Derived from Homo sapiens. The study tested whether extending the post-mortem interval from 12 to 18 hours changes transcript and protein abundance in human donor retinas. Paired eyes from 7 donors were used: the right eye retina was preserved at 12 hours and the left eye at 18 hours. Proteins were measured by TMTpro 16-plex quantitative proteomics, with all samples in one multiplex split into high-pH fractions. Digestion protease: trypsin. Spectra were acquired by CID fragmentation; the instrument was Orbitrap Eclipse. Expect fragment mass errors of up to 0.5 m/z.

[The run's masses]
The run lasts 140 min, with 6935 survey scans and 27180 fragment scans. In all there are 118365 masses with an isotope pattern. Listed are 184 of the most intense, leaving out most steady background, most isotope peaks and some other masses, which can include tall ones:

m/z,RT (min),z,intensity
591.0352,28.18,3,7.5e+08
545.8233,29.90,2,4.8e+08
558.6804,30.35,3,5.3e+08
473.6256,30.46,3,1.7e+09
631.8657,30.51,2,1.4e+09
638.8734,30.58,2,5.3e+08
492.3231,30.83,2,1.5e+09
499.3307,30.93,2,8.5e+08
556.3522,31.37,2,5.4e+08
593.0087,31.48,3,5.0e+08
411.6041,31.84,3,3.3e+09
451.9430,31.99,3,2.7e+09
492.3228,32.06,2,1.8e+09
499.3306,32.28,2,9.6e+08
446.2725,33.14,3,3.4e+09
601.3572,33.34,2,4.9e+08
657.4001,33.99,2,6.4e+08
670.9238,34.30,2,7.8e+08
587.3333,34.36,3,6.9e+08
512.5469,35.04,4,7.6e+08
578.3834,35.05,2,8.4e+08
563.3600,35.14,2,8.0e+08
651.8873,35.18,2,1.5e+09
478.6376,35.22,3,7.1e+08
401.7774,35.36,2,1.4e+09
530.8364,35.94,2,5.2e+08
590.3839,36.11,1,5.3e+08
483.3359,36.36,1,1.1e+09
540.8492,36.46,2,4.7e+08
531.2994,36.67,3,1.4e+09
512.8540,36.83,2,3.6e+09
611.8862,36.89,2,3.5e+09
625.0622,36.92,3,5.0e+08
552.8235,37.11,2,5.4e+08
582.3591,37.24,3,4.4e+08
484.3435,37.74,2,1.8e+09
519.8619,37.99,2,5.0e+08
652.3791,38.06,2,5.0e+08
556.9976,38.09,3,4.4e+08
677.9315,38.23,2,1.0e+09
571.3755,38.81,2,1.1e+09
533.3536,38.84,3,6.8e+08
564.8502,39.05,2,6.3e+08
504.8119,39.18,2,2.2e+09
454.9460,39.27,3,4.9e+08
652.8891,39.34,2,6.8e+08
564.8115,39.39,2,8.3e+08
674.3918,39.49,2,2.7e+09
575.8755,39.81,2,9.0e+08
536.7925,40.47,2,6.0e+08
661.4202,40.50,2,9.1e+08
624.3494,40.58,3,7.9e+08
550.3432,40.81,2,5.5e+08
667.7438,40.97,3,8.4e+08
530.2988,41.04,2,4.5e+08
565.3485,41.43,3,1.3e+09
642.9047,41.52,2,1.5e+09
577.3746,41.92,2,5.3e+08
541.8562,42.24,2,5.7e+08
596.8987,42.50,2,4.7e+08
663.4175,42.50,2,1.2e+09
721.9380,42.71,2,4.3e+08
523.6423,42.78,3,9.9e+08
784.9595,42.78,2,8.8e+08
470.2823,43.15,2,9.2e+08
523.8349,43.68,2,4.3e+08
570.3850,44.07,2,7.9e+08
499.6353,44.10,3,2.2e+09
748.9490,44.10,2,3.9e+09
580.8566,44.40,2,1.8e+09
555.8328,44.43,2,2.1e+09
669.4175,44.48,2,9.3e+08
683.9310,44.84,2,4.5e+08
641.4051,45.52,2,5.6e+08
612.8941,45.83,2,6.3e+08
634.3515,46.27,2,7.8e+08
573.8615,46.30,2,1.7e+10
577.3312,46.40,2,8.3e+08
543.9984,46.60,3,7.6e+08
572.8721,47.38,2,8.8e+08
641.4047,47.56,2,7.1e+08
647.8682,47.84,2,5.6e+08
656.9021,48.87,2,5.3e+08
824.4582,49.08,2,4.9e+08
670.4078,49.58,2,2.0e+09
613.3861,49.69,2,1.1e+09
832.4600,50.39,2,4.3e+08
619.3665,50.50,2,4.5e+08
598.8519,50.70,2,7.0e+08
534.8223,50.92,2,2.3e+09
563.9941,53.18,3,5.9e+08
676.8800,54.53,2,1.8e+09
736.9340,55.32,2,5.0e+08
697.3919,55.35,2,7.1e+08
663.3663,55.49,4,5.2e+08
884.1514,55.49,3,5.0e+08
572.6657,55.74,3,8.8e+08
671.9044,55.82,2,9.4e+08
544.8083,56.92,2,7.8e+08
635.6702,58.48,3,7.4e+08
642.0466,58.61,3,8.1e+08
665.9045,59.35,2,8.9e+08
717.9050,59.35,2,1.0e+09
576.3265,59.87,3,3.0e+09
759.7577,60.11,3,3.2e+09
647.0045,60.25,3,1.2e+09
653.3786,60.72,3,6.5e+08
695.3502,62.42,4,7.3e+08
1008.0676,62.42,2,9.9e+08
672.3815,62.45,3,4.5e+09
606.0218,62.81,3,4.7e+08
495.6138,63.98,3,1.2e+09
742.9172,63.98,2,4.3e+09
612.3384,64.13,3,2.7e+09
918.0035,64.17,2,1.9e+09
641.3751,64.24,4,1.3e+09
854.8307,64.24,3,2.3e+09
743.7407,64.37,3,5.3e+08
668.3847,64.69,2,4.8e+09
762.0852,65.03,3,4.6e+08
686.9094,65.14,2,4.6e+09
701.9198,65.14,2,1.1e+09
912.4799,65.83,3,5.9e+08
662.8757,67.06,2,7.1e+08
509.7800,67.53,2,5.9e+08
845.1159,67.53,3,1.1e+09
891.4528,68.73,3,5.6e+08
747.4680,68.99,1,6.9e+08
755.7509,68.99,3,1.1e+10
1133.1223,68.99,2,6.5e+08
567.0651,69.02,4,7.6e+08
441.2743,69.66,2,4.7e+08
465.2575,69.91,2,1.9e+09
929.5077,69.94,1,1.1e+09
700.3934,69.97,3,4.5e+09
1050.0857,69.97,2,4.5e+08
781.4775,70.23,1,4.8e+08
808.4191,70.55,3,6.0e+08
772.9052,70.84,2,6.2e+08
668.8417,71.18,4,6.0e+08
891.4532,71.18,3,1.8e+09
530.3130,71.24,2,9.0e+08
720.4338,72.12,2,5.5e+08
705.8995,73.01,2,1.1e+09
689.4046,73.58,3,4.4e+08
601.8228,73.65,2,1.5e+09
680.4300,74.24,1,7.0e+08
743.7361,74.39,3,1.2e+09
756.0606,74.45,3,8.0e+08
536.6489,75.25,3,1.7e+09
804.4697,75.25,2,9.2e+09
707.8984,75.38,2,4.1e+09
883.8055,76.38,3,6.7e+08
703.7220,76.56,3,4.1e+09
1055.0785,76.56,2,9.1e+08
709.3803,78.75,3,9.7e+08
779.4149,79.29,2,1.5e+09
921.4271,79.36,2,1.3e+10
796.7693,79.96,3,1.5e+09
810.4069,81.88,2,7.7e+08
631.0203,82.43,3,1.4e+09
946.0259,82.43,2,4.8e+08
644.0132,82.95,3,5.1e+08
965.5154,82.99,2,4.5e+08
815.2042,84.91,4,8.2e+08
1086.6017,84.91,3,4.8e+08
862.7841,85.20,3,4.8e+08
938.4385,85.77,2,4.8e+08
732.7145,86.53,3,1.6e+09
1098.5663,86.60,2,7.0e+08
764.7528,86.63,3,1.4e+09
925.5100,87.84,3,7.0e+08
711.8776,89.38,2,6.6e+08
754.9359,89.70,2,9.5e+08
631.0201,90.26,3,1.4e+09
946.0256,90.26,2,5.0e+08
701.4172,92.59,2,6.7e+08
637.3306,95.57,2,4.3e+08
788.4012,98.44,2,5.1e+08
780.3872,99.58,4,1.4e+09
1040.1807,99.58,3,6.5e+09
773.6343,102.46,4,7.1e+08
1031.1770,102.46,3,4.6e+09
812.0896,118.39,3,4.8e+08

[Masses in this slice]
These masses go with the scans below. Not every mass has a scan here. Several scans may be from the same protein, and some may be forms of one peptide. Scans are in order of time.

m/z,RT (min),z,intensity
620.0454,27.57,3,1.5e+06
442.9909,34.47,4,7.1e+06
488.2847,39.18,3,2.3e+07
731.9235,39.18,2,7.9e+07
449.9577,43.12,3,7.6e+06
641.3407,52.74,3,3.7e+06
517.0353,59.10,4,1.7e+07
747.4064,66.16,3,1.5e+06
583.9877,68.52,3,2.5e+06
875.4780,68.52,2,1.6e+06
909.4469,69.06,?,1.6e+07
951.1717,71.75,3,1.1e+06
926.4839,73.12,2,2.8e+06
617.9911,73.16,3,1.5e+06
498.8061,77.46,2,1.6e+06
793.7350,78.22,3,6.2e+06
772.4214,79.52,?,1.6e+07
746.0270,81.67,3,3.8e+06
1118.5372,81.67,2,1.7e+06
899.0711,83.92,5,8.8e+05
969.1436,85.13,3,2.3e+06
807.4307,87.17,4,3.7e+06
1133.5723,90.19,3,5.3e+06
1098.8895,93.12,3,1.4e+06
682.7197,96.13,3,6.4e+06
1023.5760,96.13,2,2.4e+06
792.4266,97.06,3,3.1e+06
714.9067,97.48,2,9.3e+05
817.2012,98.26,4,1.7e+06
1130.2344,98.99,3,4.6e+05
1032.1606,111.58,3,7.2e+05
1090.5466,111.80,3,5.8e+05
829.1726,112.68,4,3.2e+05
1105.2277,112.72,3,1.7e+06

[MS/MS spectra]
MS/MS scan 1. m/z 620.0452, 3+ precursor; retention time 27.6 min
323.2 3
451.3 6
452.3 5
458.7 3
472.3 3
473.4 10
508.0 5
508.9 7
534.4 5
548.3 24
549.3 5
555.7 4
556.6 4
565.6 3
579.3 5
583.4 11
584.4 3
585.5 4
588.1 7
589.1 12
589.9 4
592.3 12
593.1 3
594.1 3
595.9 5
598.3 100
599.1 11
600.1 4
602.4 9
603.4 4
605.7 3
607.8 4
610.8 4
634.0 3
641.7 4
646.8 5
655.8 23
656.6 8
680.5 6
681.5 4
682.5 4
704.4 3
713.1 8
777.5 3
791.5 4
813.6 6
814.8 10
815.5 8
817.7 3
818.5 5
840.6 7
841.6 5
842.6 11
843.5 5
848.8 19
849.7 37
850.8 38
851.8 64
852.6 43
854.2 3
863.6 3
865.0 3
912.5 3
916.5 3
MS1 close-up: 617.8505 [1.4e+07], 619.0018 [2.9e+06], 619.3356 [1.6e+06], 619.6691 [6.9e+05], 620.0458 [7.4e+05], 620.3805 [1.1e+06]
Matched peaks:
| m/z | ion |
|---|---|
| 598.3 | y(5)^2 |
| 548.3 | y(2) |
| 655.8 | b(7)^2 |
| 592.3 | b(3) |
| 451.3 | y(1) |
| 549.3 | y(2) M+1 |
| 791.5 | b(5) |
What it could be:
1. [+304.2071]-ESAAQSK[+304.2071]PK[+304.2071] (very high, 98%)
From: Potassium voltage-gated channel subfamily B member 1 (KCNB1, Q14721)

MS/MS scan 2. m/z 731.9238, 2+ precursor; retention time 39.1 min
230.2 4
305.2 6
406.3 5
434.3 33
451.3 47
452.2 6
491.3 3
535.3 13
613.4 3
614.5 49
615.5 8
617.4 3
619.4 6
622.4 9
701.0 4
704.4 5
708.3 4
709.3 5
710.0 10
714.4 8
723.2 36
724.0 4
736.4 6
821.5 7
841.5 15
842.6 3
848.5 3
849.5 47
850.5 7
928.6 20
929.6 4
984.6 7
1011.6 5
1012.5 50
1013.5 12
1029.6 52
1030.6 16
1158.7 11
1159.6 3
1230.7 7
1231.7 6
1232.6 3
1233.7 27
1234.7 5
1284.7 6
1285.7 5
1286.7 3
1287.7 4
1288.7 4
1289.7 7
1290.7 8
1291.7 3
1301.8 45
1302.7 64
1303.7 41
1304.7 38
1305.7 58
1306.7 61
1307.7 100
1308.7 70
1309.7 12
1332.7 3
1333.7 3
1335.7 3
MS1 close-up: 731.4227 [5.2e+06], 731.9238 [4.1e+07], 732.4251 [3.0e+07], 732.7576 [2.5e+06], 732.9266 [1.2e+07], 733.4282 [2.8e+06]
Matched peaks:
| m/z | ion |
|---|---|
| 1029.6 | y(6) |
| 1012.5 | b(6) |
| 614.5 | y(2) |
| 451.3 | y(1) |
| 849.5 | b(5) |
| 723.2 | p-18^2 |
| 434.3 | b(1) |
| 928.6 | y(5) |
| 1030.6 | y(6) M+1 |
| 841.5 | y(4) |
| 535.3 | b(2) |
| 1013.5 | b(6) M+1 |
| 622.4 | b(3) |
| 615.5 | y(2) M+1 |
| 821.5 | a(5) |
| 984.6 | a(6) |
| 850.5 | b(5) M+1 |
| 452.2 | y(1) M+1 |
| 736.4 | b(4) |
| 406.3 | a(1) |
| 1011.6 | y(6)-18 |
| 929.6 | y(5) M+1 |
| 842.6 | y(4) M+1 |
What it could be:
1. [+304.2071]-ETSNLYK[+304.2071] (very high, 99%)
From: Protein NipSnap homolog 1 (NIPSNAP1, Q9BPW8) (or a close relative)

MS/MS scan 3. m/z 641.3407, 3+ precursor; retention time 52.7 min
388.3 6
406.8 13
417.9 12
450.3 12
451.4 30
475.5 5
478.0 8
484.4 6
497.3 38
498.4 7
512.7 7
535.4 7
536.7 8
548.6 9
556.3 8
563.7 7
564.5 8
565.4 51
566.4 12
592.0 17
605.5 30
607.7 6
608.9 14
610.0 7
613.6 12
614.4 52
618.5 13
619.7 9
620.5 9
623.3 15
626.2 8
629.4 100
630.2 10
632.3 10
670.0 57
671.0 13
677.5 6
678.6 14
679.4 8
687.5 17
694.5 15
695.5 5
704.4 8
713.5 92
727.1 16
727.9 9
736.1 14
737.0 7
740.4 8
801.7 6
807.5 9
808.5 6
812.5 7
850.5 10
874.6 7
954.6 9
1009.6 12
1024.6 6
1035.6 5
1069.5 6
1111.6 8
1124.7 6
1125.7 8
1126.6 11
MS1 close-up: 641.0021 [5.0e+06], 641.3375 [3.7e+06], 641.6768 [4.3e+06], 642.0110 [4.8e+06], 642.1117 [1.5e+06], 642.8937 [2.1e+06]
Matched peaks:
| m/z | ion |
|---|---|
| 670.0 | b(9)-18^2 |
| 614.4 | b(8)^2 |
| 451.4 | y(1) |
| 605.5 | b(8)-18^2 or y(8)^2 |
| 694.5 | b(3)-18 |
| 736.1 | y(10)^2 |
| 1126.6 | b(7) |
| 954.6 | b(5) |
| 478.0 | b(5)^2 |
| 535.4 | b(6)^2 |
| 1069.5 | b(6) |
| 677.5 | y(3)-18 |
What it could be:
1. [+304.2071]-FM[+15.9949]IELDGTEN[+0.9840]K[+304.2071] (low, 40%)
2. [+304.2071]-FM[+15.9949]IELDGTENK[+304.2071] at M+1 (very low, 10%)
From: Beta-enolase (ENO3, P13929), if the peptide is right

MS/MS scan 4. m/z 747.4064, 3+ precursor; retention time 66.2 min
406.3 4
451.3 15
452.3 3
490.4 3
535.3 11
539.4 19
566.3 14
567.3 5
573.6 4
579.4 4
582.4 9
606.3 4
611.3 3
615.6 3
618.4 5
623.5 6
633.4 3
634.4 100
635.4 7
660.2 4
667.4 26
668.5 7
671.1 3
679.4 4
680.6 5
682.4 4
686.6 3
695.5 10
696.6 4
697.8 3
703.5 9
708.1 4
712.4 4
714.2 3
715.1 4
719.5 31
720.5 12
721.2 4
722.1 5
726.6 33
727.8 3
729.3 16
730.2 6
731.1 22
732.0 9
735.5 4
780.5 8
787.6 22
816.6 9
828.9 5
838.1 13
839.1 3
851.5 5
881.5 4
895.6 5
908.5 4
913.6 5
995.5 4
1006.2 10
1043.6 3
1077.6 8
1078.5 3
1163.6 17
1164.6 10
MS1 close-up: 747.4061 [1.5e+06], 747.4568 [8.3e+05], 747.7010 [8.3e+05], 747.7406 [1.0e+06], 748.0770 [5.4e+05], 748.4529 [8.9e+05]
Matched peaks:
| m/z | ion |
|---|---|
| 667.4 | y(3) |
| 731.1 | b(12)^2 |
| 787.6 | b(13)^2 |
| 539.4 | y(7)^2 or a(2) |
| 1163.6 | b(9) |
| 451.3 | y(1) |
| 566.3 | y(2) |
| 838.1 | b(14)^2 |
| 695.5 | b(11)^2 |
| 1164.6 | b(9) M+1 |
| 582.4 | b(9)^2 |
| 780.5 | y(4) |
| 1077.6 | y(7) |
| 668.5 | y(3) M+1 |
| 623.5 | y(9)^2 |
| 851.5 | y(5) |
| 881.5 | b(5) |
| 995.5 | b(7) |
| 1078.5 | y(7) M+1 |
What it could be:
1. [+304.2071]-FN[+0.9840]ISNGGPAPEAITDK[+304.2071] (low, 50%)
2. [+304.2071]-FNISN[+0.9840]GGPAPEAITDK[+304.2071] (low, 45%)
From: Phosphoglucomutase-1 (PGM1, P36871)

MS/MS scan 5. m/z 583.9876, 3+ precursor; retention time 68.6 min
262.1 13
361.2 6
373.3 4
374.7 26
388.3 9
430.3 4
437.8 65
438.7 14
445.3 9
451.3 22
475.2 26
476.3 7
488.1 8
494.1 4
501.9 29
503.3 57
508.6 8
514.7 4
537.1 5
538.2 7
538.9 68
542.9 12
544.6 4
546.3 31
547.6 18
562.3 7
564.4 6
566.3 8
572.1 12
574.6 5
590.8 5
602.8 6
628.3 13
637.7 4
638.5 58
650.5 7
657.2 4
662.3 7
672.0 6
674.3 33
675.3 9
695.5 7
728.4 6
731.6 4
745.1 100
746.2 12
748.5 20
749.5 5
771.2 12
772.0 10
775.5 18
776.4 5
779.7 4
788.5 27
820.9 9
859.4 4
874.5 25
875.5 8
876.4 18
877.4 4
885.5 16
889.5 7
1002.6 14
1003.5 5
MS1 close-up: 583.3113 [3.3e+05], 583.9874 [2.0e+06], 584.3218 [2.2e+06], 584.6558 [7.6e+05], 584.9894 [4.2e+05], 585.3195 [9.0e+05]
Matched peaks:
| m/z | ion |
|---|---|
| 745.1 | b(11)^2 |
| 538.9 | b(7)^2 |
| 437.8 | b(5)^2 |
| 638.5 | b(9)^2 |
| 503.3 | b(6)^2 |
| 674.3 | y(6) |
| 546.3 | y(5) |
| 788.5 | b(12)^2 |
| 475.2 | y(4) |
| 874.5 | b(5) |
| 775.5 | b(4) |
| 876.4 | y(8) |
| 262.1 | y(2) |
| 675.3 | y(6) M+1 |
| 875.5 | b(5) M+1 |
| 488.1 | y(9)^2 |
| 662.3 | b(3) |
| 695.5 | b(10)^2 |
| 476.3 | y(4) M+1 |
| 602.8 | b(8)^2 |
| 361.2 | y(3) |
| 728.4 | y(7)-17 |
| 776.4 | b(4) M+1 |
| 877.4 | y(8) M+1 |
| 373.3 | y(7)^2 |
| 859.4 | y(8)-17 |
What it could be:
1. [+304.2071]-DIELVMAQANVSR (very high, 99%)
From: NAC-alpha domain-containing protein 1 (NACAD, O15069)

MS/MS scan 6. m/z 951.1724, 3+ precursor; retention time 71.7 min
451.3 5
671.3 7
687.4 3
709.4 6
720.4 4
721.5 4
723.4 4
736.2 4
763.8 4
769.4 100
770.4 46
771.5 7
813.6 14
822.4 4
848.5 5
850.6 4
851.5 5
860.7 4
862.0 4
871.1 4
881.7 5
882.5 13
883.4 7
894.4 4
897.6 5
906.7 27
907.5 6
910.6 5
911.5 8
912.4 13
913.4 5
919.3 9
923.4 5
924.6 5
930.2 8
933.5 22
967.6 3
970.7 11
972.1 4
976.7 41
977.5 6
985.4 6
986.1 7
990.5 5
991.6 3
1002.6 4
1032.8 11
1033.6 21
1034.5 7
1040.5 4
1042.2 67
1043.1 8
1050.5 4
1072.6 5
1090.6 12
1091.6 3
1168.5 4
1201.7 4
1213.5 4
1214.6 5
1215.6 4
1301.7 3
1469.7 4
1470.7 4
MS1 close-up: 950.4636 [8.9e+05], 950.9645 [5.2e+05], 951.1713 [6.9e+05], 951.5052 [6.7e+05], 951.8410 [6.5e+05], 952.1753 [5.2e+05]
Matched peaks:
| m/z | ion |
|---|---|
| 769.4 | y(7) |
| 1042.2 | b(23)^2 |
| 770.4 | y(7) M+1 |
| 976.7 | b(22)-18^2 |
| 906.7 | b(20)^2 |
| 1033.6 | b(10) |
| 813.6 | b(18)^2 |
| 882.5 | y(8) |
| 1090.6 | b(11) or b(24)^2 |
| 1032.8 | b(23)-18^2 |
| 883.4 | y(8) M+1 |
| 1034.5 | b(10) M+1 |
| 881.7 | y(19)^2 |
| 848.5 | b(7) |
| 1072.6 | b(11)-18 |
| 871.1 | b(19)^2 |
| 720.4 | b(5) |
| 1002.6 | y(23)^2 |
| 1040.5 | y(10) |
| 1470.7 | b(16) M+1 |
| 1469.7 | b(16) |
| 1301.7 | b(14) |
What it could be:
1. [+304.2071]-GSTGLGAGGAGPGGPAGVDASALPPPVGFR (high, 90%)
From: Zinc finger and BTB domain-containing protein 4 (ZBTB4, Q9P1Z0)

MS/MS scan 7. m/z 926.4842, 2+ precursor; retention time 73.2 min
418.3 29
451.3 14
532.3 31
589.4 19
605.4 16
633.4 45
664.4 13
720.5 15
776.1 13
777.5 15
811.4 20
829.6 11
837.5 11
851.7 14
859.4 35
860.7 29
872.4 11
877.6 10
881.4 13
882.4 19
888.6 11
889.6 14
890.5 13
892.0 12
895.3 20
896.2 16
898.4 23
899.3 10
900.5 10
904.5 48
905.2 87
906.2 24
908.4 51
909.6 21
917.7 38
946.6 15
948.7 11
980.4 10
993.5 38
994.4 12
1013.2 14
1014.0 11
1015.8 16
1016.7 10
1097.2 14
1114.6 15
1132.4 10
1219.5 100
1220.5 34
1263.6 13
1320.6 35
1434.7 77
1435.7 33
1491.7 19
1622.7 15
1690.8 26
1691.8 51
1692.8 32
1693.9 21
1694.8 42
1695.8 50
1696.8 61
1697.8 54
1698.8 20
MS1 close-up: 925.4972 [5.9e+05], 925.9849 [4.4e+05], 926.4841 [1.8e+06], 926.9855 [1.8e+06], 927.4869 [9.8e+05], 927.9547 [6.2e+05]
Matched peaks:
| m/z | ion |
|---|---|
| 1219.5 | y(10) |
| 1434.7 | y(12) |
| 633.4 | b(3) |
| 917.7 | p-18^2 |
| 993.5 | y(8) |
| 859.4 | b(5) |
| 1320.6 | y(11) |
| 1220.5 | y(10) M+1 |
| 1435.7 | y(12) M+1 |
| 532.3 | b(2) |
| 418.3 | b(1) |
| 1491.7 | b(10) |
| 589.4 | y(5) |
| 605.4 | a(3) |
| 946.6 | b(6) |
| 720.5 | y(6) |
| 1114.6 | b(7)-18 |
| 1263.6 | b(8) |
| 994.4 | y(8) M+1 |
What it could be:
1. [+304.2071]-LNTPESWMVESVR (very high, 99%)
From: UDP-glucose:glycoprotein glucosyltransferase 1 (UGGT1, Q9NYU2)

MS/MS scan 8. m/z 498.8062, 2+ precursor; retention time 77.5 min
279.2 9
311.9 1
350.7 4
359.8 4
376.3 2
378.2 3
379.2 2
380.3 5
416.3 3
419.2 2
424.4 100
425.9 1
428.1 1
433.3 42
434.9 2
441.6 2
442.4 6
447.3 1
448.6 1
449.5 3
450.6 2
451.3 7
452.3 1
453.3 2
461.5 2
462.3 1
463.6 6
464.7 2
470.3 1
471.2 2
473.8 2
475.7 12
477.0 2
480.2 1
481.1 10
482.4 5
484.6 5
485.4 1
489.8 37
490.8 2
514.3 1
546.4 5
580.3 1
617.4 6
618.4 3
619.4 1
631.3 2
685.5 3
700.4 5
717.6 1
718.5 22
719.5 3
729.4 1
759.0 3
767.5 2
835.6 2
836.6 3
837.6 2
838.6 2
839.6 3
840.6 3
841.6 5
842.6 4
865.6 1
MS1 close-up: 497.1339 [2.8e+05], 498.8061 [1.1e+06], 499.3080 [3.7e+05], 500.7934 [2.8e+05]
Matched peaks:
| m/z | ion |
|---|---|
| 489.8 | p-18^2 |
| 718.5 | b(5) |
| 279.2 | y(2) |
| 451.3 | y(4) |
| 617.4 | b(4) |
| 700.4 | b(5)-18 |
| 546.4 | b(3) |
| 380.3 | y(3) |
| 719.5 | b(5) M+1 |
| 376.3 | b(1) |
| 452.3 | y(4) M+1 |
What it could be:
1. [+304.2071]-AAVATFL (very high, 99%)
From: Ubiquitin-like modifier-activating enzyme 1 (UBA1, P22314) (or a close relative)

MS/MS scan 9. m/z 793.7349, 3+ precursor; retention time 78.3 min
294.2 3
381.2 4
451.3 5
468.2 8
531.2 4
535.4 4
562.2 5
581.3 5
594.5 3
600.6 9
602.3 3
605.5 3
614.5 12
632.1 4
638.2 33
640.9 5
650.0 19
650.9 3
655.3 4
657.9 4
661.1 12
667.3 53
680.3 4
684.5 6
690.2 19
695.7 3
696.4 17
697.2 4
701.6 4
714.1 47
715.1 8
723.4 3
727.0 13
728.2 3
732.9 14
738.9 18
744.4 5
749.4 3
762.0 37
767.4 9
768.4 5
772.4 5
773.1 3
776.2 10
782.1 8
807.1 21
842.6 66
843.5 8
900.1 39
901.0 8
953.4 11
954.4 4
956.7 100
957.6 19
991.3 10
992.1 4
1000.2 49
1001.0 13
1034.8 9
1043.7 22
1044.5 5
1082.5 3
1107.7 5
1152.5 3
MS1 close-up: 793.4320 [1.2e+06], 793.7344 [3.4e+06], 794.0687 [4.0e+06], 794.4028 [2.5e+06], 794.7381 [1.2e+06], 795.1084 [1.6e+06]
Matched peaks:
| m/z | ion |
|---|---|
| 956.7 | b(15)^2 |
| 842.6 | b(13)^2 |
| 1000.2 | b(16)^2 |
| 714.1 | b(11)^2 |
| 900.1 | b(14)^2 |
| 1043.7 | b(17)^2 |
| 807.1 | b(12)^2 |
| 650.0 | b(10)^2 |
| 696.4 | y(6) |
| 614.5 | b(9)^2 |
| 953.4 | y(8) |
| 991.3 | b(16)-18^2 |
| 767.4 | y(7) |
| 468.2 | y(4) |
| 1107.7 | b(18)^2 |
| 451.3 | y(4)-17 |
| 581.3 | y(5) |
| 768.4 | y(7) M+1 |
| 697.2 | y(6) M+1 |
| 381.2 | y(3) |
| 535.4 | b(7)^2 |
| 954.4 | y(8) M+1 |
| 294.2 | y(2) |
| 1152.5 | y(10) |
| 749.4 | y(7)-18 |
What it could be:
1. [+304.2071]-AVTLHDQGTAQWADLSSQF (very high, 99%)
From: Ubiquitin-like modifier-activating enzyme 1 (UBA1, P22314)

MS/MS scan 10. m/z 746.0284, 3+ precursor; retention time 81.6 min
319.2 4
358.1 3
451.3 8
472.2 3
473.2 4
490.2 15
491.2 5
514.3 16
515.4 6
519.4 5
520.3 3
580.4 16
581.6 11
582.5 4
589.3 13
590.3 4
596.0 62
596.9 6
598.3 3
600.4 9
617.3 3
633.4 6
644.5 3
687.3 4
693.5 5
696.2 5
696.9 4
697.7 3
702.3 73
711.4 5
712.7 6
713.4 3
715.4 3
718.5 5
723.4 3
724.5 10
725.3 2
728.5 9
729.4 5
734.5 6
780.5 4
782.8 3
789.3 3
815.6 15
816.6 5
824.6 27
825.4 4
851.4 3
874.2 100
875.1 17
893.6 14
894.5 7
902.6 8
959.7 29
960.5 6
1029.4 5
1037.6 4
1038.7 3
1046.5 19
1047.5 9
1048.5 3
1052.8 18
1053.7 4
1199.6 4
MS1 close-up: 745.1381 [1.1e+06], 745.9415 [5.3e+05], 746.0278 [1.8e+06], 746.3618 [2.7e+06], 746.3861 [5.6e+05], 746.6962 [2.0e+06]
Matched peaks:
| m/z | ion |
|---|---|
| 874.2 | b(12)^2 |
| 702.3 | y(6) |
| 596.0 | b(7)^2 |
| 959.7 | b(14)^2 |
| 824.6 | b(11)^2 |
| 1046.5 | y(9) |
| 1052.8 | b(15)^2 |
| 514.3 | b(6)^2 |
| 490.2 | y(4) |
| 815.6 | b(11)-18^2 |
| 893.6 | b(13)-18^2 |
| 589.3 | y(5) |
| 724.5 | b(9)^2 |
| 1047.5 | y(9) M+1 |
| 902.6 | b(13)^2 |
| 491.2 | y(4) M+1 |
| 473.2 | y(4)-17 |
| 319.2 | y(2) |
| 590.3 | y(5) M+1 |
| 789.3 | y(7) |
| 644.5 | b(8)^2 |
| 472.2 | y(4)-18 |
What it could be:
1. [+304.2071]-LHLDEDYPC[+57.0215]SLVGNWN (very high, 99%)
From: Protein NipSnap homolog 1 (NIPSNAP1, Q9BPW8)

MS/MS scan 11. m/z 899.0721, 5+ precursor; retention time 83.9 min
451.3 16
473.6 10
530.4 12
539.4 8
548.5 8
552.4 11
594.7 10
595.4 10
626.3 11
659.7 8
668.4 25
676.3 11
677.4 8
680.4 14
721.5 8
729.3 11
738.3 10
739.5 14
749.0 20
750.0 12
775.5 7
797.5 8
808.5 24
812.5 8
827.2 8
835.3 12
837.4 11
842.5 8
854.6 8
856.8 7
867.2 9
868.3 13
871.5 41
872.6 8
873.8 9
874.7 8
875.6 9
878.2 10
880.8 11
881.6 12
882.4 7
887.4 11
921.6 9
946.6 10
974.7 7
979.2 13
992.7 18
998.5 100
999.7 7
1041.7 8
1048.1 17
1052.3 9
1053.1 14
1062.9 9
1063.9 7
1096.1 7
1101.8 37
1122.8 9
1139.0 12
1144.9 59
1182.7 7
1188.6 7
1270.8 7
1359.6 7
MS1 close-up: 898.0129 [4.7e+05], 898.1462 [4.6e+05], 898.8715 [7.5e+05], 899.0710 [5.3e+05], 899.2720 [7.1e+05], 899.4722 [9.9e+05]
Matched peaks:
| m/z | ion |
|---|---|
| 998.5 | y(17)^3 |
| 1144.9 | y(20)^3 |
| 871.5 | b(5)-18 |
| 1101.8 | y(19)^3 |
| 451.3 | y(1) |
| 680.4 | y(3) |
| 676.3 | b(3) |
| 946.6 | b(6) |
| 872.6 | b(5)-18 M+1 |
| 1041.7 | b(7)-18 |
| 548.5 | y(2)-18 |
| 1188.6 | b(8) |
| 775.5 | b(4) |
What it could be:
1. [+304.2071]-ELEVNGIEFYPQK[+304.2071]EFDEDLEDK[+304.2071]TENDK[+304.2071] at M+1 (high, 90%)
From: Neuronal-specific septin-3 (SEPTIN3, Q9UH03)

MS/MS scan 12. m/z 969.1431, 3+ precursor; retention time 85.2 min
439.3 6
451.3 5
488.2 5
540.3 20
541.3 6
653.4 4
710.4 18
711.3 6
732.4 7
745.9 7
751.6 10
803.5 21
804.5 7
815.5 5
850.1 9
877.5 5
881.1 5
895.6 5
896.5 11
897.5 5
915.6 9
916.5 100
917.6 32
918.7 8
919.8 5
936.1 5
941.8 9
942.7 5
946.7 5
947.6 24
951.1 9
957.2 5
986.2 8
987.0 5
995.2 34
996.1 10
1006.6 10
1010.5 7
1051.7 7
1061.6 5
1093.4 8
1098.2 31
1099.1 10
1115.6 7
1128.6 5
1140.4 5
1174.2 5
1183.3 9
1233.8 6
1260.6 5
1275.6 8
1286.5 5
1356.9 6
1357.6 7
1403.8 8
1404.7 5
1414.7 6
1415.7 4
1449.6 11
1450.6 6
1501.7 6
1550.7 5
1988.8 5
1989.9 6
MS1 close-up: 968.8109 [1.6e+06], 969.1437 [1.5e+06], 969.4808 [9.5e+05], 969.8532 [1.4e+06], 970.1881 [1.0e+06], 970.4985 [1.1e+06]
Matched peaks: none
What it could be: not identified

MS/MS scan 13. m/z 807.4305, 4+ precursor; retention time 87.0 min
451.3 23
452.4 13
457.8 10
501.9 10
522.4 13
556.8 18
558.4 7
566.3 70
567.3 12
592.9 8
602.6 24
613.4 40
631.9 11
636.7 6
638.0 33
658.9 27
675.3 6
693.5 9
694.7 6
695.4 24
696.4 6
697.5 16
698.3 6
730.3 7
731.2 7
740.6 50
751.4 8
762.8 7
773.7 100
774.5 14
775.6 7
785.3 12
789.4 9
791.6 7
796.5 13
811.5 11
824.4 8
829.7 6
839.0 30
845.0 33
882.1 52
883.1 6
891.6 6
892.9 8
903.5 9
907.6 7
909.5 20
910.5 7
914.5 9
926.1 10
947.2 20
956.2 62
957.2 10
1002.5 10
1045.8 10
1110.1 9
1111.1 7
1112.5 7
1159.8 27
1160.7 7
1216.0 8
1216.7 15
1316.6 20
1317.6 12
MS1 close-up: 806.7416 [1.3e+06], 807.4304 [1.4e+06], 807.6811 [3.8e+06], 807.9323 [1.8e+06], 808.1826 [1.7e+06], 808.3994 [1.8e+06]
Matched peaks:
| m/z | ion |
|---|---|
| 566.3 | y(2) |
| 956.2 | y(11)^2 |
| 638.0 | y(11)^3 |
| 1159.8 | b(14)^2 |
| 695.4 | y(3) |
| 451.3 | y(1) |
| 1316.6 | b(8) |
| 909.5 | y(5) |
| 522.4 | b(6)^2 |
| 796.5 | y(4) |
| 567.3 | y(2) M+1 |
| 1317.6 | b(8) M+1 |
| 1045.8 | b(12)^2 |
| 1110.1 | b(13)^2 |
| 914.5 | b(5) |
| 730.3 | b(3) |
| 762.8 | b(10)-18^2 |
| 907.6 | y(10)^2 |
| 910.5 | y(5) M+1 |
| 696.4 | y(3) M+1 |
| 891.6 | y(5)-18 |
What it could be:
1. [+304.2071]-YFDALEC[+57.0215]LPEDK[+304.2071]EVLTEDK[+304.2071] (very high, 99%)
From: Ubiquitin-like modifier-activating enzyme 1 (UBA1, P22314)

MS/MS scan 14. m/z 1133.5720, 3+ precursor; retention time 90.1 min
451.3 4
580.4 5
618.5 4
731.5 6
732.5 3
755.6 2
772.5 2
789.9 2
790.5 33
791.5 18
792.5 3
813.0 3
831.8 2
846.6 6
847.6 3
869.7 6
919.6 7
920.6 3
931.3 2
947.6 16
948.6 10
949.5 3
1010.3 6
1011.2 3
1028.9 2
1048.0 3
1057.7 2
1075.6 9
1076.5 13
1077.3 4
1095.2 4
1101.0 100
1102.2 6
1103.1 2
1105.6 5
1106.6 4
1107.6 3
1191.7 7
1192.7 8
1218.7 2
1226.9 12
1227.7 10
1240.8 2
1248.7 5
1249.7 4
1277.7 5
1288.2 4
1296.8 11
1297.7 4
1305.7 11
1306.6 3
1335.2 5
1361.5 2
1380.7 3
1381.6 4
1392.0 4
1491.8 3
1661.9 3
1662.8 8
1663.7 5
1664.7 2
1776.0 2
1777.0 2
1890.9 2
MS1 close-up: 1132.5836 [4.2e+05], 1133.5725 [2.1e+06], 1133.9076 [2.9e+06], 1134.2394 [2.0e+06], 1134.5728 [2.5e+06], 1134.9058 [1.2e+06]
Matched peaks:
| m/z | ion |
|---|---|
| 790.5 | y(4) |
| 791.5 | y(4) M+1 |
| 947.6 | b(6) |
| 1076.5 | y(15)^2 |
| 1226.9 | y(18)^2 |
| 1305.7 | b(10) |
| 948.6 | b(6) M+1 |
| 919.6 | y(5) |
| 1010.3 | b(16)^2 |
| 846.6 | b(5) |
| 731.5 | b(4) |
| 1248.7 | b(9) |
| 1105.6 | y(6) |
| 580.4 | y(2) |
| 1249.7 | b(9) M+1 |
| 1106.6 | y(6) M+1 |
| 618.5 | b(3) |
| 451.3 | y(1) |
| 1380.7 | y(8) |
| 1661.9 | b(13) |
| 1306.6 | b(10) M+1 |
| 732.5 | b(4) M+1 |
| 920.6 | y(5) M+1 |
| 847.6 | b(5) M+1 |
| 1240.8 | b(19)^2 |
| 1776.0 | b(14) |
| 1777.0 | b(14) M+1 |
What it could be:
1. [+304.2071]-LTVIDTPGFGDQINNEN[+0.9840]C[+57.0215]WEPIEK[+304.2071] (low, 50%)
2. [+304.2071]-LTVIDTPGFGDQIN[+0.9840]NENC[+57.0215]WEPIEK[+304.2071] (very low, 20%)
3. [+304.2071]-LTVIDTPGFGDQINN[+0.9840]ENC[+57.0215]WEPIEK[+304.2071] (very low, 20%)
From: Neuronal-specific septin-3 (SEPTIN3, Q9UH03)

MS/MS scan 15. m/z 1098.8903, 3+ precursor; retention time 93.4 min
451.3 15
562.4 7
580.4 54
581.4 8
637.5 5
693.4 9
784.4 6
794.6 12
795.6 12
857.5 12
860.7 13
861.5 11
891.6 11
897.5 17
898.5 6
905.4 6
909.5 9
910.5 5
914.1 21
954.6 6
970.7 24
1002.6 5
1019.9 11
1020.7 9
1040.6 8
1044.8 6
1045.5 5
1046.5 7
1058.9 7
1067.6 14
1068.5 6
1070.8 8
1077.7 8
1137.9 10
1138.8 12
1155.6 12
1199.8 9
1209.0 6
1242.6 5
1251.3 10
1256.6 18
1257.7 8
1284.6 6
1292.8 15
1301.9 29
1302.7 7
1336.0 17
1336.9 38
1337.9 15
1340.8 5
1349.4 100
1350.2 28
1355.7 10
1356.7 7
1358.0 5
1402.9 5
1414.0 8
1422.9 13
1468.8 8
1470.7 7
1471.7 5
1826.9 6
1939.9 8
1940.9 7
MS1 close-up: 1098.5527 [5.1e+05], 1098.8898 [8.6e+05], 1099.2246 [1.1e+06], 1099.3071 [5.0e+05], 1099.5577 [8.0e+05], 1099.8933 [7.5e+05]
Matched peaks:
| m/z | ion |
|---|---|
| 1349.4 | b(23)-18^2 |
| 580.4 | y(2) |
| 1301.9 | b(22)^2 |
| 970.7 | b(16)^2 |
| 914.1 | b(15)^2 |
| 1256.6 | y(8) |
| 897.5 | b(5) |
| 1292.8 | b(22)-18^2 |
| 451.3 | y(1) |
| 1067.6 | b(7) |
| 1422.9 | b(24)^2 |
| 1155.6 | y(7) |
| 857.5 | b(14)^2 |
| 794.6 | y(4) |
| 1019.9 | b(17)^2 |
| 1251.3 | b(21)^2 |
| 1355.7 | y(9) |
| 909.5 | y(5) |
| 1199.8 | y(20)^2 |
| 693.4 | y(3) |
| 1070.8 | b(18)^2 |
| 1414.0 | b(24)-18^2 |
| 1468.8 | y(10) |
| 581.4 | y(2) M+1 |
| 1939.9 | b(16) |
| 1040.6 | y(6) |
| 1257.7 | y(8) M+1 |
| 1470.7 | b(11) |
| 1940.9 | b(16) M+1 |
| 562.4 | y(2)-18 |
| 1356.7 | y(9) M+1 |
| 784.4 | b(4) |
| 1068.5 | b(7) M+1 |
| 954.6 | b(6) |
| 1284.6 | b(9) |
| 1826.9 | b(15) |
| 898.5 | b(5) M+1 |
| 910.5 | y(5) M+1 |
| 1471.7 | b(11) M+1 |
| 1358.0 | b(23)^2 |
| 637.5 | b(3) |
What it could be:
1. [+304.2071]-NFAM[+15.9949]IGLGC[+57.0215]GEGGEIIVTDMDTIEK[+304.2071] (very high, 99%)
From: Ubiquitin-like modifier-activating enzyme 1 (UBA1, P22314)

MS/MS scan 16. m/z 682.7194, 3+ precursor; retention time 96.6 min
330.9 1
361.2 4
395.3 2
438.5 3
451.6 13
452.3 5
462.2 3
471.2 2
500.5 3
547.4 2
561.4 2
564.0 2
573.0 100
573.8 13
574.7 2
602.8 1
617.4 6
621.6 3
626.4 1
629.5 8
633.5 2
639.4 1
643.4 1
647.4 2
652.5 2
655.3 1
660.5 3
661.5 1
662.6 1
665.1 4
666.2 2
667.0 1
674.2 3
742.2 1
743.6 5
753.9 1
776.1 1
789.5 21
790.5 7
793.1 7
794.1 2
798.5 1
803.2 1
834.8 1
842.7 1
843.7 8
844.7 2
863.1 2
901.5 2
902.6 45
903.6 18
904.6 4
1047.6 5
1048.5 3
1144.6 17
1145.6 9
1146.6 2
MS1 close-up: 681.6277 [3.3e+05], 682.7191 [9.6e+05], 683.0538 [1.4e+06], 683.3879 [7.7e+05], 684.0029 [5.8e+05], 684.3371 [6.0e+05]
Matched peaks:
| m/z | ion |
|---|---|
| 573.0 | y(10)^2 |
| 902.6 | b(5) |
| 789.5 | b(4) |
| 903.6 | b(5) M+1 |
| 1144.6 | y(10) |
| 1145.6 | y(10) M+1 |
| 843.7 | b(12)^2 |
| 629.5 | y(11)^2 |
| 793.1 | b(11)^2 |
| 790.5 | b(4) M+1 |
| 1047.6 | y(9) |
| 743.6 | b(10)^2 |
| 361.2 | y(3) |
| 462.2 | y(4) |
| 660.5 | b(3) |
| 1048.5 | y(9) M+1 |
| 863.1 | b(13)-18^2 |
| 561.4 | y(5) |
| 564.0 | y(10)-18^2 |
| 547.4 | b(2) |
| 661.5 | b(3) M+1 |
What it could be:
1. [+304.2071]-ELIELPPFEIVTGER (very high, 99%)
From: C->U-editing enzyme APOBEC-2 (APOBEC2, Q9Y235)

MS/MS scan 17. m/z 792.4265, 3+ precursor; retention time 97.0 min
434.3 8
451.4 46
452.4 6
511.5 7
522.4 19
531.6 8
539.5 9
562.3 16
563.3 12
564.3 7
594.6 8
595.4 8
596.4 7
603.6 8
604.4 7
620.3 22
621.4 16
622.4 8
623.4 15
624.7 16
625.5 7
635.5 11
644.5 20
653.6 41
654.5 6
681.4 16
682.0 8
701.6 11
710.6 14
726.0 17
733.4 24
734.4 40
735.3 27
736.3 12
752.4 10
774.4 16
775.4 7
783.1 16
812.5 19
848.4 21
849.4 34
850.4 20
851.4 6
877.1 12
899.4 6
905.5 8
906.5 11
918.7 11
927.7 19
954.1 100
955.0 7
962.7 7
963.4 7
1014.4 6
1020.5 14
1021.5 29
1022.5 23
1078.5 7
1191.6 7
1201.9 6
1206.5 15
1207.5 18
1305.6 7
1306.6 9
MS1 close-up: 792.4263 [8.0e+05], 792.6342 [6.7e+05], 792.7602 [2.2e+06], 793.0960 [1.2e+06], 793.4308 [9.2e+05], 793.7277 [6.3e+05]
Matched peaks:
| m/z | ion |
|---|---|
| 954.1 | b(15)-18^2 |
| 451.4 | y(1) |
| 734.4 | y(4)-18 |
| 812.5 | b(12)^2 |
| 522.4 | y(2) |
| 927.7 | b(14)^2 |
| 624.7 | b(9)^2 |
| 681.4 | b(10)^2 |
| 623.4 | y(3) |
| 877.1 | b(13)^2 |
| 918.7 | b(14)-18^2 |
| 752.4 | y(4) |
| 1191.6 | b(8) |
| 899.4 | y(5) |
| 452.4 | y(1) M+1 |
| 1014.4 | y(6) |
What it could be:
1. [+304.2071]-ELAMEALEGLDFETAK[+304.2071] (very high, 99%)
From: Intraflagellar transport protein 122 homolog (IFT122, Q9HBG6)

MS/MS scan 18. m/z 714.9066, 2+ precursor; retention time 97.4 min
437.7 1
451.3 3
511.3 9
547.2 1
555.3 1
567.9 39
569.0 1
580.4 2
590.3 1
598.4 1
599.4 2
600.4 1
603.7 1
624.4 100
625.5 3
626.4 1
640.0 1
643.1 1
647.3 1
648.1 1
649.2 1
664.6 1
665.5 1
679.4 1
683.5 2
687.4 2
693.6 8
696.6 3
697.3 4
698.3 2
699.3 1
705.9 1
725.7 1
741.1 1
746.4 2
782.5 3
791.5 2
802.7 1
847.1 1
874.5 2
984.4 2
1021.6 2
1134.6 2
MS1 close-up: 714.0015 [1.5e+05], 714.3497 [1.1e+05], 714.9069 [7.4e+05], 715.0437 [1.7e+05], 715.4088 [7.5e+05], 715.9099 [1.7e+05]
Matched peaks:
| m/z | ion |
|---|---|
| 782.5 | y(7) |
What it could be:
1. [+304.2071]-EAAAVGAFLIY (high, 90%)
From: Methionine adenosyltransferase 2 subunit beta (MAT2B, Q9NZL9)

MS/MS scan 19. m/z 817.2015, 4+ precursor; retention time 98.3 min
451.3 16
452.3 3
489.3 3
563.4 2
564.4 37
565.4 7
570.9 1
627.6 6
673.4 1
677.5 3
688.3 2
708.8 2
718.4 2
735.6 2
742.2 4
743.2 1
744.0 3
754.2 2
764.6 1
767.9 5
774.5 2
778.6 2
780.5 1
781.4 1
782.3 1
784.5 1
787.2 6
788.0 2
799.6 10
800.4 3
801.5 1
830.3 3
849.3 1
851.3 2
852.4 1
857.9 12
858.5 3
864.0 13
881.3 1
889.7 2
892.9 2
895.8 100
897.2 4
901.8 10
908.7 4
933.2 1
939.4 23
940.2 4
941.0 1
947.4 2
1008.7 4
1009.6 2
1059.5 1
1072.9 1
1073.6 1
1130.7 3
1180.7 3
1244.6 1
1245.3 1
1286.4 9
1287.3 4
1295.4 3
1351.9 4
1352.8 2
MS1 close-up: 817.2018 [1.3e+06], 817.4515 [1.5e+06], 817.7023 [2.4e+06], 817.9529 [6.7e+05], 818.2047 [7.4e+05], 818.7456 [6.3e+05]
Matched peaks:
| m/z | ion |
|---|---|
| 564.4 | y(2) |
| 451.3 | y(1) |
| 799.6 | b(12)^2 |
| 1286.4 | b(21)-18^2 |
| 565.4 | y(2) M+1 |
| 627.6 | b(9)^2 |
| 742.2 | b(11)^2 |
| 1351.9 | b(22)^2 |
| 1008.7 | b(16)^2 |
| 908.7 | b(14)^2 |
| 1295.4 | b(21)^2 |
| 677.5 | y(3) |
| 452.3 | y(1) M+1 |
| 1130.7 | b(18)^2 |
What it could be:
1. [+304.2071]-RGEPPLSVLTQDSMTVEDVETLIK[+304.2071] (very high, 99%)
From: H(+)/Cl(-) exchange transporter 4 (CLCN4, P51793)

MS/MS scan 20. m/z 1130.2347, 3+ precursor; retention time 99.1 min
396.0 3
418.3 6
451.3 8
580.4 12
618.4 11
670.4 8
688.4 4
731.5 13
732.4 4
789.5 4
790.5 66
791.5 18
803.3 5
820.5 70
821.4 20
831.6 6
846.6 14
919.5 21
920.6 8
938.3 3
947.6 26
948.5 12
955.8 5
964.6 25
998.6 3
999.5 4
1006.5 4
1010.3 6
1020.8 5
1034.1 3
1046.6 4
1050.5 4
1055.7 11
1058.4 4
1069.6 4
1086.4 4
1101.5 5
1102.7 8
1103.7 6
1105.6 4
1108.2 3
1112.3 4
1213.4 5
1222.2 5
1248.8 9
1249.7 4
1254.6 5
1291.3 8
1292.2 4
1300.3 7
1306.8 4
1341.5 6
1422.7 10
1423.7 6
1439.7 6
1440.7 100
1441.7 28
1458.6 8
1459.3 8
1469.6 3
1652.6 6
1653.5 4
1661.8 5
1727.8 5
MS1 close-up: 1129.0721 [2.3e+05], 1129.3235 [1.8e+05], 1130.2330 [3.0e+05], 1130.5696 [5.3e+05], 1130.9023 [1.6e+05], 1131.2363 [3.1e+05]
Matched peaks:
| m/z | ion |
|---|---|
| 790.5 | y(4) |
| 947.6 | b(6) |
| 919.5 | y(5) |
| 791.5 | y(4) M+1 |
| 846.6 | b(5) |
| 731.5 | b(4) |
| 580.4 | y(2) |
| 948.5 | b(6) M+1 |
| 618.4 | b(3) |
| 1248.8 | b(9) |
| 920.6 | y(5) M+1 |
| 451.3 | y(1) |
| 1291.3 | b(20)-18^2 |
| 1300.3 | b(20)^2 |
| 831.6 | b(13)^2 |
| 1010.3 | b(16)^2 |
| 418.3 | b(1) |
| 1101.5 | b(8) |
| 1727.8 | y(11) |
| 1661.8 | b(13) |
| 1249.7 | b(9) M+1 |
| 732.4 | b(4) M+1 |
| 1105.6 | y(6) |
| 1469.6 | b(23)^2 |
| 396.0 | y(4)^2 |
What it could be:
1. [+304.2071]-LTVIDTPGFGDQINNENC[+47.9847]WEPIEK[+304.2071] (moderate, 80%)
From: Neuronal-specific septin-3 (SEPTIN3, Q9UH03), if the peptide is right

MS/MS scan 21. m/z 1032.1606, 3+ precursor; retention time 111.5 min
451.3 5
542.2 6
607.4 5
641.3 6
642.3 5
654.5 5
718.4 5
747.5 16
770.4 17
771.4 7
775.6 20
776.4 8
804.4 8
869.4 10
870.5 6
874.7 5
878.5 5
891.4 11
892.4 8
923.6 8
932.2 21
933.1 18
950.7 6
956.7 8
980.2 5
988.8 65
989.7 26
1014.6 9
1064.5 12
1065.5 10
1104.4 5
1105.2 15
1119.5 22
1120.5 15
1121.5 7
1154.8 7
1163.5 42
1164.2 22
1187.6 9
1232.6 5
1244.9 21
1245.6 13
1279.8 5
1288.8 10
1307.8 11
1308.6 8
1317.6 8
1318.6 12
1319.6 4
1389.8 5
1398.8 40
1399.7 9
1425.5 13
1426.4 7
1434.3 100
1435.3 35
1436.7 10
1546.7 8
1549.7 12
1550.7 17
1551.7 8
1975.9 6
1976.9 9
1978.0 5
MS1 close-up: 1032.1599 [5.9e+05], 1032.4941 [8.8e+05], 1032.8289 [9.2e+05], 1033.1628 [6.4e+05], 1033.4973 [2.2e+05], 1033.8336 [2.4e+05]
Matched peaks:
| m/z | ion |
|---|---|
| 988.8 | b(14)^2 |
| 1163.5 | b(17)^2 |
| 1119.5 | y(10) |
| 1244.9 | b(18)^2 |
| 932.2 | b(13)^2 |
| 775.6 | b(10)^2 |
| 770.4 | y(7) |
| 1120.5 | y(10) M+1 |
| 1064.5 | b(6) |
| 1549.7 | b(10) |
| 1307.8 | b(20)-18^2 or b(8) |
| 1065.5 | b(6) M+1 |
| 869.4 | y(8) |
| 771.4 | y(7) M+1 |
| 870.5 | y(8) M+1 |
| 1975.9 | b(14) |
| 874.7 | b(12)^2 |
| 1232.6 | y(11) |
| 607.4 | y(6) |
| 1104.4 | b(16)-18^2 |
What it could be:
1. [+304.2071]-LWMDDVNEQNPTDISYVYSGYAPL (high, 90%)
From: Vacuolar protein sorting-associated protein 33A (VPS33A, Q96AX1)

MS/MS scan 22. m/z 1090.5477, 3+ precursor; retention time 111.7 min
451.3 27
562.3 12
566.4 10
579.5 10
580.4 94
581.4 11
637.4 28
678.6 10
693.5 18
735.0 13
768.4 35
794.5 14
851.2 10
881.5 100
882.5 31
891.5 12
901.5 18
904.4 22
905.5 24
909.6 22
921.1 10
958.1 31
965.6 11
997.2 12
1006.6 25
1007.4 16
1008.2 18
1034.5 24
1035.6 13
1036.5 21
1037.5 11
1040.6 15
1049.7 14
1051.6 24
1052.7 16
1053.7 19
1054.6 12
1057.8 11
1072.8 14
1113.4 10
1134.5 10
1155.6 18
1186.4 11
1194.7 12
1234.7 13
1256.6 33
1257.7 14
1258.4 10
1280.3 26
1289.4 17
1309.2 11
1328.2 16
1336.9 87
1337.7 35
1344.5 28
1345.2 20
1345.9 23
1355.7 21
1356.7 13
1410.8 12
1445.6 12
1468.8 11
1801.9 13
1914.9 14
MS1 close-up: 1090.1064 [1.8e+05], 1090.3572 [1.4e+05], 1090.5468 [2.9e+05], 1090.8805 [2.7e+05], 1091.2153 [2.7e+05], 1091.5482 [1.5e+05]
Relative to scan 15, the neutral mass is about 25.03 Da lighter. Shared peaks include scan 15's y(3), y(4), y(5), y(6), y(7), y(8), y(9) and y(10). Shifted by that mass, divided by the ion's charge: that scan's b(11) to 1445.6, b(15) to 1801.9, b(15)^2 to 901.5, b(16) to 1914.9, b(16)^2 to 958.1.
Matched peaks:
| m/z | ion |
|---|---|
| 881.5 | b(5) |
| 580.4 | y(2) |
| 1336.9 | b(23)-18^2 |
| 1337.7 | y(9)-18 |
| 768.4 | b(4) |
| 1256.6 | y(8) |
| 882.5 | b(5) M+1 |
| 958.1 | b(16)^2 |
| 637.4 | b(3) |
| 451.3 | y(1) |
| 1280.3 | b(22)-18^2 |
| 1051.6 | b(7) |
| 1034.5 | b(7)-17 |
| 1345.9 | b(23)^2 |
| 909.6 | y(5) |
| 1355.7 | y(9) |
| 901.5 | b(15)^2 |
| 1155.6 | y(7) |
| 693.5 | y(3) |
| 1289.4 | b(22)^2 |
| 1052.7 | b(7) M+1 |
| 1040.6 | y(6) |
| 1257.7 | y(8) M+1 |
| 794.5 | y(4) |
| 1914.9 | b(16) |
| 1035.6 | b(7)-17 M+1 |
| 735.0 | y(10)^2 |
| 1801.9 | b(15) |
| 1356.7 | y(9) M+1 |
| 562.3 | y(2)-18 |
| 891.5 | y(5)-18 |
| 997.2 | y(16)-18^2 |
| 1445.6 | b(11) |
| 581.4 | y(2) M+1 |
| 1468.8 | y(10) |
| 566.4 | b(2) |
| 678.6 | y(9)^2 |
What it could be:
1. [+304.2071]-NFAMIGLGC[+47.9847]GEGGEIIVTDMDTIEK[+304.2071] (high, 85%)
From: Ubiquitin-like modifier-activating enzyme 1 (UBA1, P22314)

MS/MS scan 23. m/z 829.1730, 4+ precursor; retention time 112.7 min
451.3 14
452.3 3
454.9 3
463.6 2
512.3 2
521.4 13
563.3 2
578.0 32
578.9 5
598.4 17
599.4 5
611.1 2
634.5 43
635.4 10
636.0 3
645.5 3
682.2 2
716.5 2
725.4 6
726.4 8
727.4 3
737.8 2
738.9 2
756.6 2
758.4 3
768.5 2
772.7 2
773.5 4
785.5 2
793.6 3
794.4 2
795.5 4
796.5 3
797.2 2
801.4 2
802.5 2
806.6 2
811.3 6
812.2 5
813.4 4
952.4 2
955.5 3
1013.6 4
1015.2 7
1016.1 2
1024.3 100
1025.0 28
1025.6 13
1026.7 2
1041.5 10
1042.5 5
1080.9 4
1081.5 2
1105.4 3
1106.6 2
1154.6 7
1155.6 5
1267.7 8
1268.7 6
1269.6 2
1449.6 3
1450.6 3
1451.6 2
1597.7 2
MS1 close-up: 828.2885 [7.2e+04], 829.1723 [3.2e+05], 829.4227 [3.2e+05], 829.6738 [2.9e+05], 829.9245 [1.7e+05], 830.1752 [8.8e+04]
Matched peaks:
| m/z | ion |
|---|---|
| 1024.3 | y(16)^2 |
| 634.5 | b(8)^2 |
| 578.0 | b(7)^2 |
| 598.4 | y(2) |
| 451.3 | y(1) |
| 521.4 | b(6)^2 |
| 1041.5 | b(6) |
| 1267.7 | b(8) |
| 1154.6 | b(7) |
| 1268.7 | b(8) M+1 |
| 1042.5 | b(6) M+1 |
| 599.4 | y(2) M+1 |
| 1155.6 | b(7) M+1 |
| 813.4 | b(4) |
| 758.4 | y(11)^2 |
| 645.5 | y(9)^2 |
| 452.3 | y(1) M+1 |
| 563.3 | b(2) |
What it could be:
1. [+304.2071]-EEYSLDLIPFDGDLLSMESEGAFK[+304.2071] (high, 90%)
From: Vacuolar protein sorting-associated protein 33A (VPS33A, Q96AX1)

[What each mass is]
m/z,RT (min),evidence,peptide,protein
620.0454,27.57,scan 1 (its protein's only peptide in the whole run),[+304.2071]-ESAAQSK[+304.2071]PK[+304.2071],KCNB1 (rests on one peptide)
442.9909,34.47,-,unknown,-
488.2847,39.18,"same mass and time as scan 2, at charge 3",[+304.2071]-ETSNLYK[+304.2071],NIPSNAP1 (or a close relative)
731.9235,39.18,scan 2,[+304.2071]-ETSNLYK[+304.2071],NIPSNAP1 (or a close relative)
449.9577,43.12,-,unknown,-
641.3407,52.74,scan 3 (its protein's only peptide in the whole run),[+304.2071]-FM[+15.9949]IELDGTEN[+0.9840]K[+304.2071] (only a guess),"ENO3, if the peptide is right (rests on one peptide)"
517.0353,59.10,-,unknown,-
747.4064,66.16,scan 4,[+304.2071]-FN[+0.9840]ISNGGPAPEAITDK[+304.2071] (site uncertain),PGM1
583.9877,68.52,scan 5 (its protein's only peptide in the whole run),[+304.2071]-DIELVMAQANVSR,NACAD (rests on one peptide)
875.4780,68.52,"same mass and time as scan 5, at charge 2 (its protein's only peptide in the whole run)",[+304.2071]-DIELVMAQANVSR,NACAD (rests on one peptide)
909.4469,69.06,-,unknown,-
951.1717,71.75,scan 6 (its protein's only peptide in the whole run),[+304.2071]-GSTGLGAGGAGPGGPAGVDASALPPPVGFR,ZBTB4 (rests on one peptide)
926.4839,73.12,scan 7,[+304.2071]-LNTPESWMVESVR,UGGT1
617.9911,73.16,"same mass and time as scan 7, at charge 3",[+304.2071]-LNTPESWMVESVR,UGGT1
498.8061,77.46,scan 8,[+304.2071]-AAVATFL,UBA1 (or a close relative)
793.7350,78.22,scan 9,[+304.2071]-AVTLHDQGTAQWADLSSQF,UBA1
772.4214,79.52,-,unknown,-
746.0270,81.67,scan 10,[+304.2071]-LHLDEDYPC[+57.0215]SLVGNWN,NIPSNAP1
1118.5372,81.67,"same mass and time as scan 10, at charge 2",[+304.2071]-LHLDEDYPC[+57.0215]SLVGNWN,NIPSNAP1
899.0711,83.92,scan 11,[+304.2071]-ELEVNGIEFYPQK[+304.2071]EFDEDLEDK[+304.2071]TENDK[+304.2071] at M+1,SEPTIN3
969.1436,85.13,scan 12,unknown,-
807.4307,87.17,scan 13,[+304.2071]-YFDALEC[+57.0215]LPEDK[+304.2071]EVLTEDK[+304.2071],UBA1
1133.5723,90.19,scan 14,[+304.2071]-LTVIDTPGFGDQINNEN[+0.9840]C[+57.0215]WEPIEK[+304.2071] (site uncertain),SEPTIN3
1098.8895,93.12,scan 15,[+304.2071]-NFAM[+15.9949]IGLGC[+57.0215]GEGGEIIVTDMDTIEK[+304.2071],UBA1
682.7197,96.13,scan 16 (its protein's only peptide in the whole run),[+304.2071]-ELIELPPFEIVTGER,APOBEC2 (rests on one peptide)
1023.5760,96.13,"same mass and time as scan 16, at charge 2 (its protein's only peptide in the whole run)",[+304.2071]-ELIELPPFEIVTGER,APOBEC2 (rests on one peptide)
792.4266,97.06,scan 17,[+304.2071]-ELAMEALEGLDFETAK[+304.2071],IFT122
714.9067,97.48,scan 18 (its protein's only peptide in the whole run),[+304.2071]-EAAAVGAFLIY,MAT2B (rests on one peptide)
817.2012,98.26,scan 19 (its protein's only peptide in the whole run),[+304.2071]-RGEPPLSVLTQDSMTVEDVETLIK[+304.2071],CLCN4 (rests on one peptide)
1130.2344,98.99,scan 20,[+304.2071]-LTVIDTPGFGDQINNENC[+47.9847]WEPIEK[+304.2071] (uncertain),"SEPTIN3, if the peptide is right"
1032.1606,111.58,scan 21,[+304.2071]-LWMDDVNEQNPTDISYVYSGYAPL,VPS33A
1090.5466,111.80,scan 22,[+304.2071]-NFAMIGLGC[+47.9847]GEGGEIIVTDMDTIEK[+304.2071],UBA1
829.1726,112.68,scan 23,[+304.2071]-EEYSLDLIPFDGDLLSMESEGAFK[+304.2071],VPS33A
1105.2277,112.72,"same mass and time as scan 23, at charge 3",[+304.2071]-EEYSLDLIPFDGDLLSMESEGAFK[+304.2071],VPS33A

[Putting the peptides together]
- Scans 2 and 10: 2 peptides of Protein NipSnap homolog 1 (NIPSNAP1, Q9BPW8). These scans cover residues 67-73 and 98-113 of its 284 residues. 1 of the peptides could also come from a close relative.
- Scans 8, 9, 13, 15 and 22: 4 peptides of Ubiquitin-like modifier-activating enzyme 1 (UBA1, P22314). These scans cover residues 98-116, 425-443, 486-510 and 785-791 of its 1058 residues. 1 of the peptides could also come from a close relative.
- Scans 11 and 14: 2 peptides of Neuronal-specific septin-3 (SEPTIN3, Q9UH03). These scans cover residues 121-144 and 227-253 of its 358 residues. Scan 20 may belong here too.
- Scans 21 and 23: 2 peptides of Vacuolar protein sorting-associated protein 33A (VPS33A, Q96AX1). These scans cover residues 138-161 and 472-495 of its 596 residues.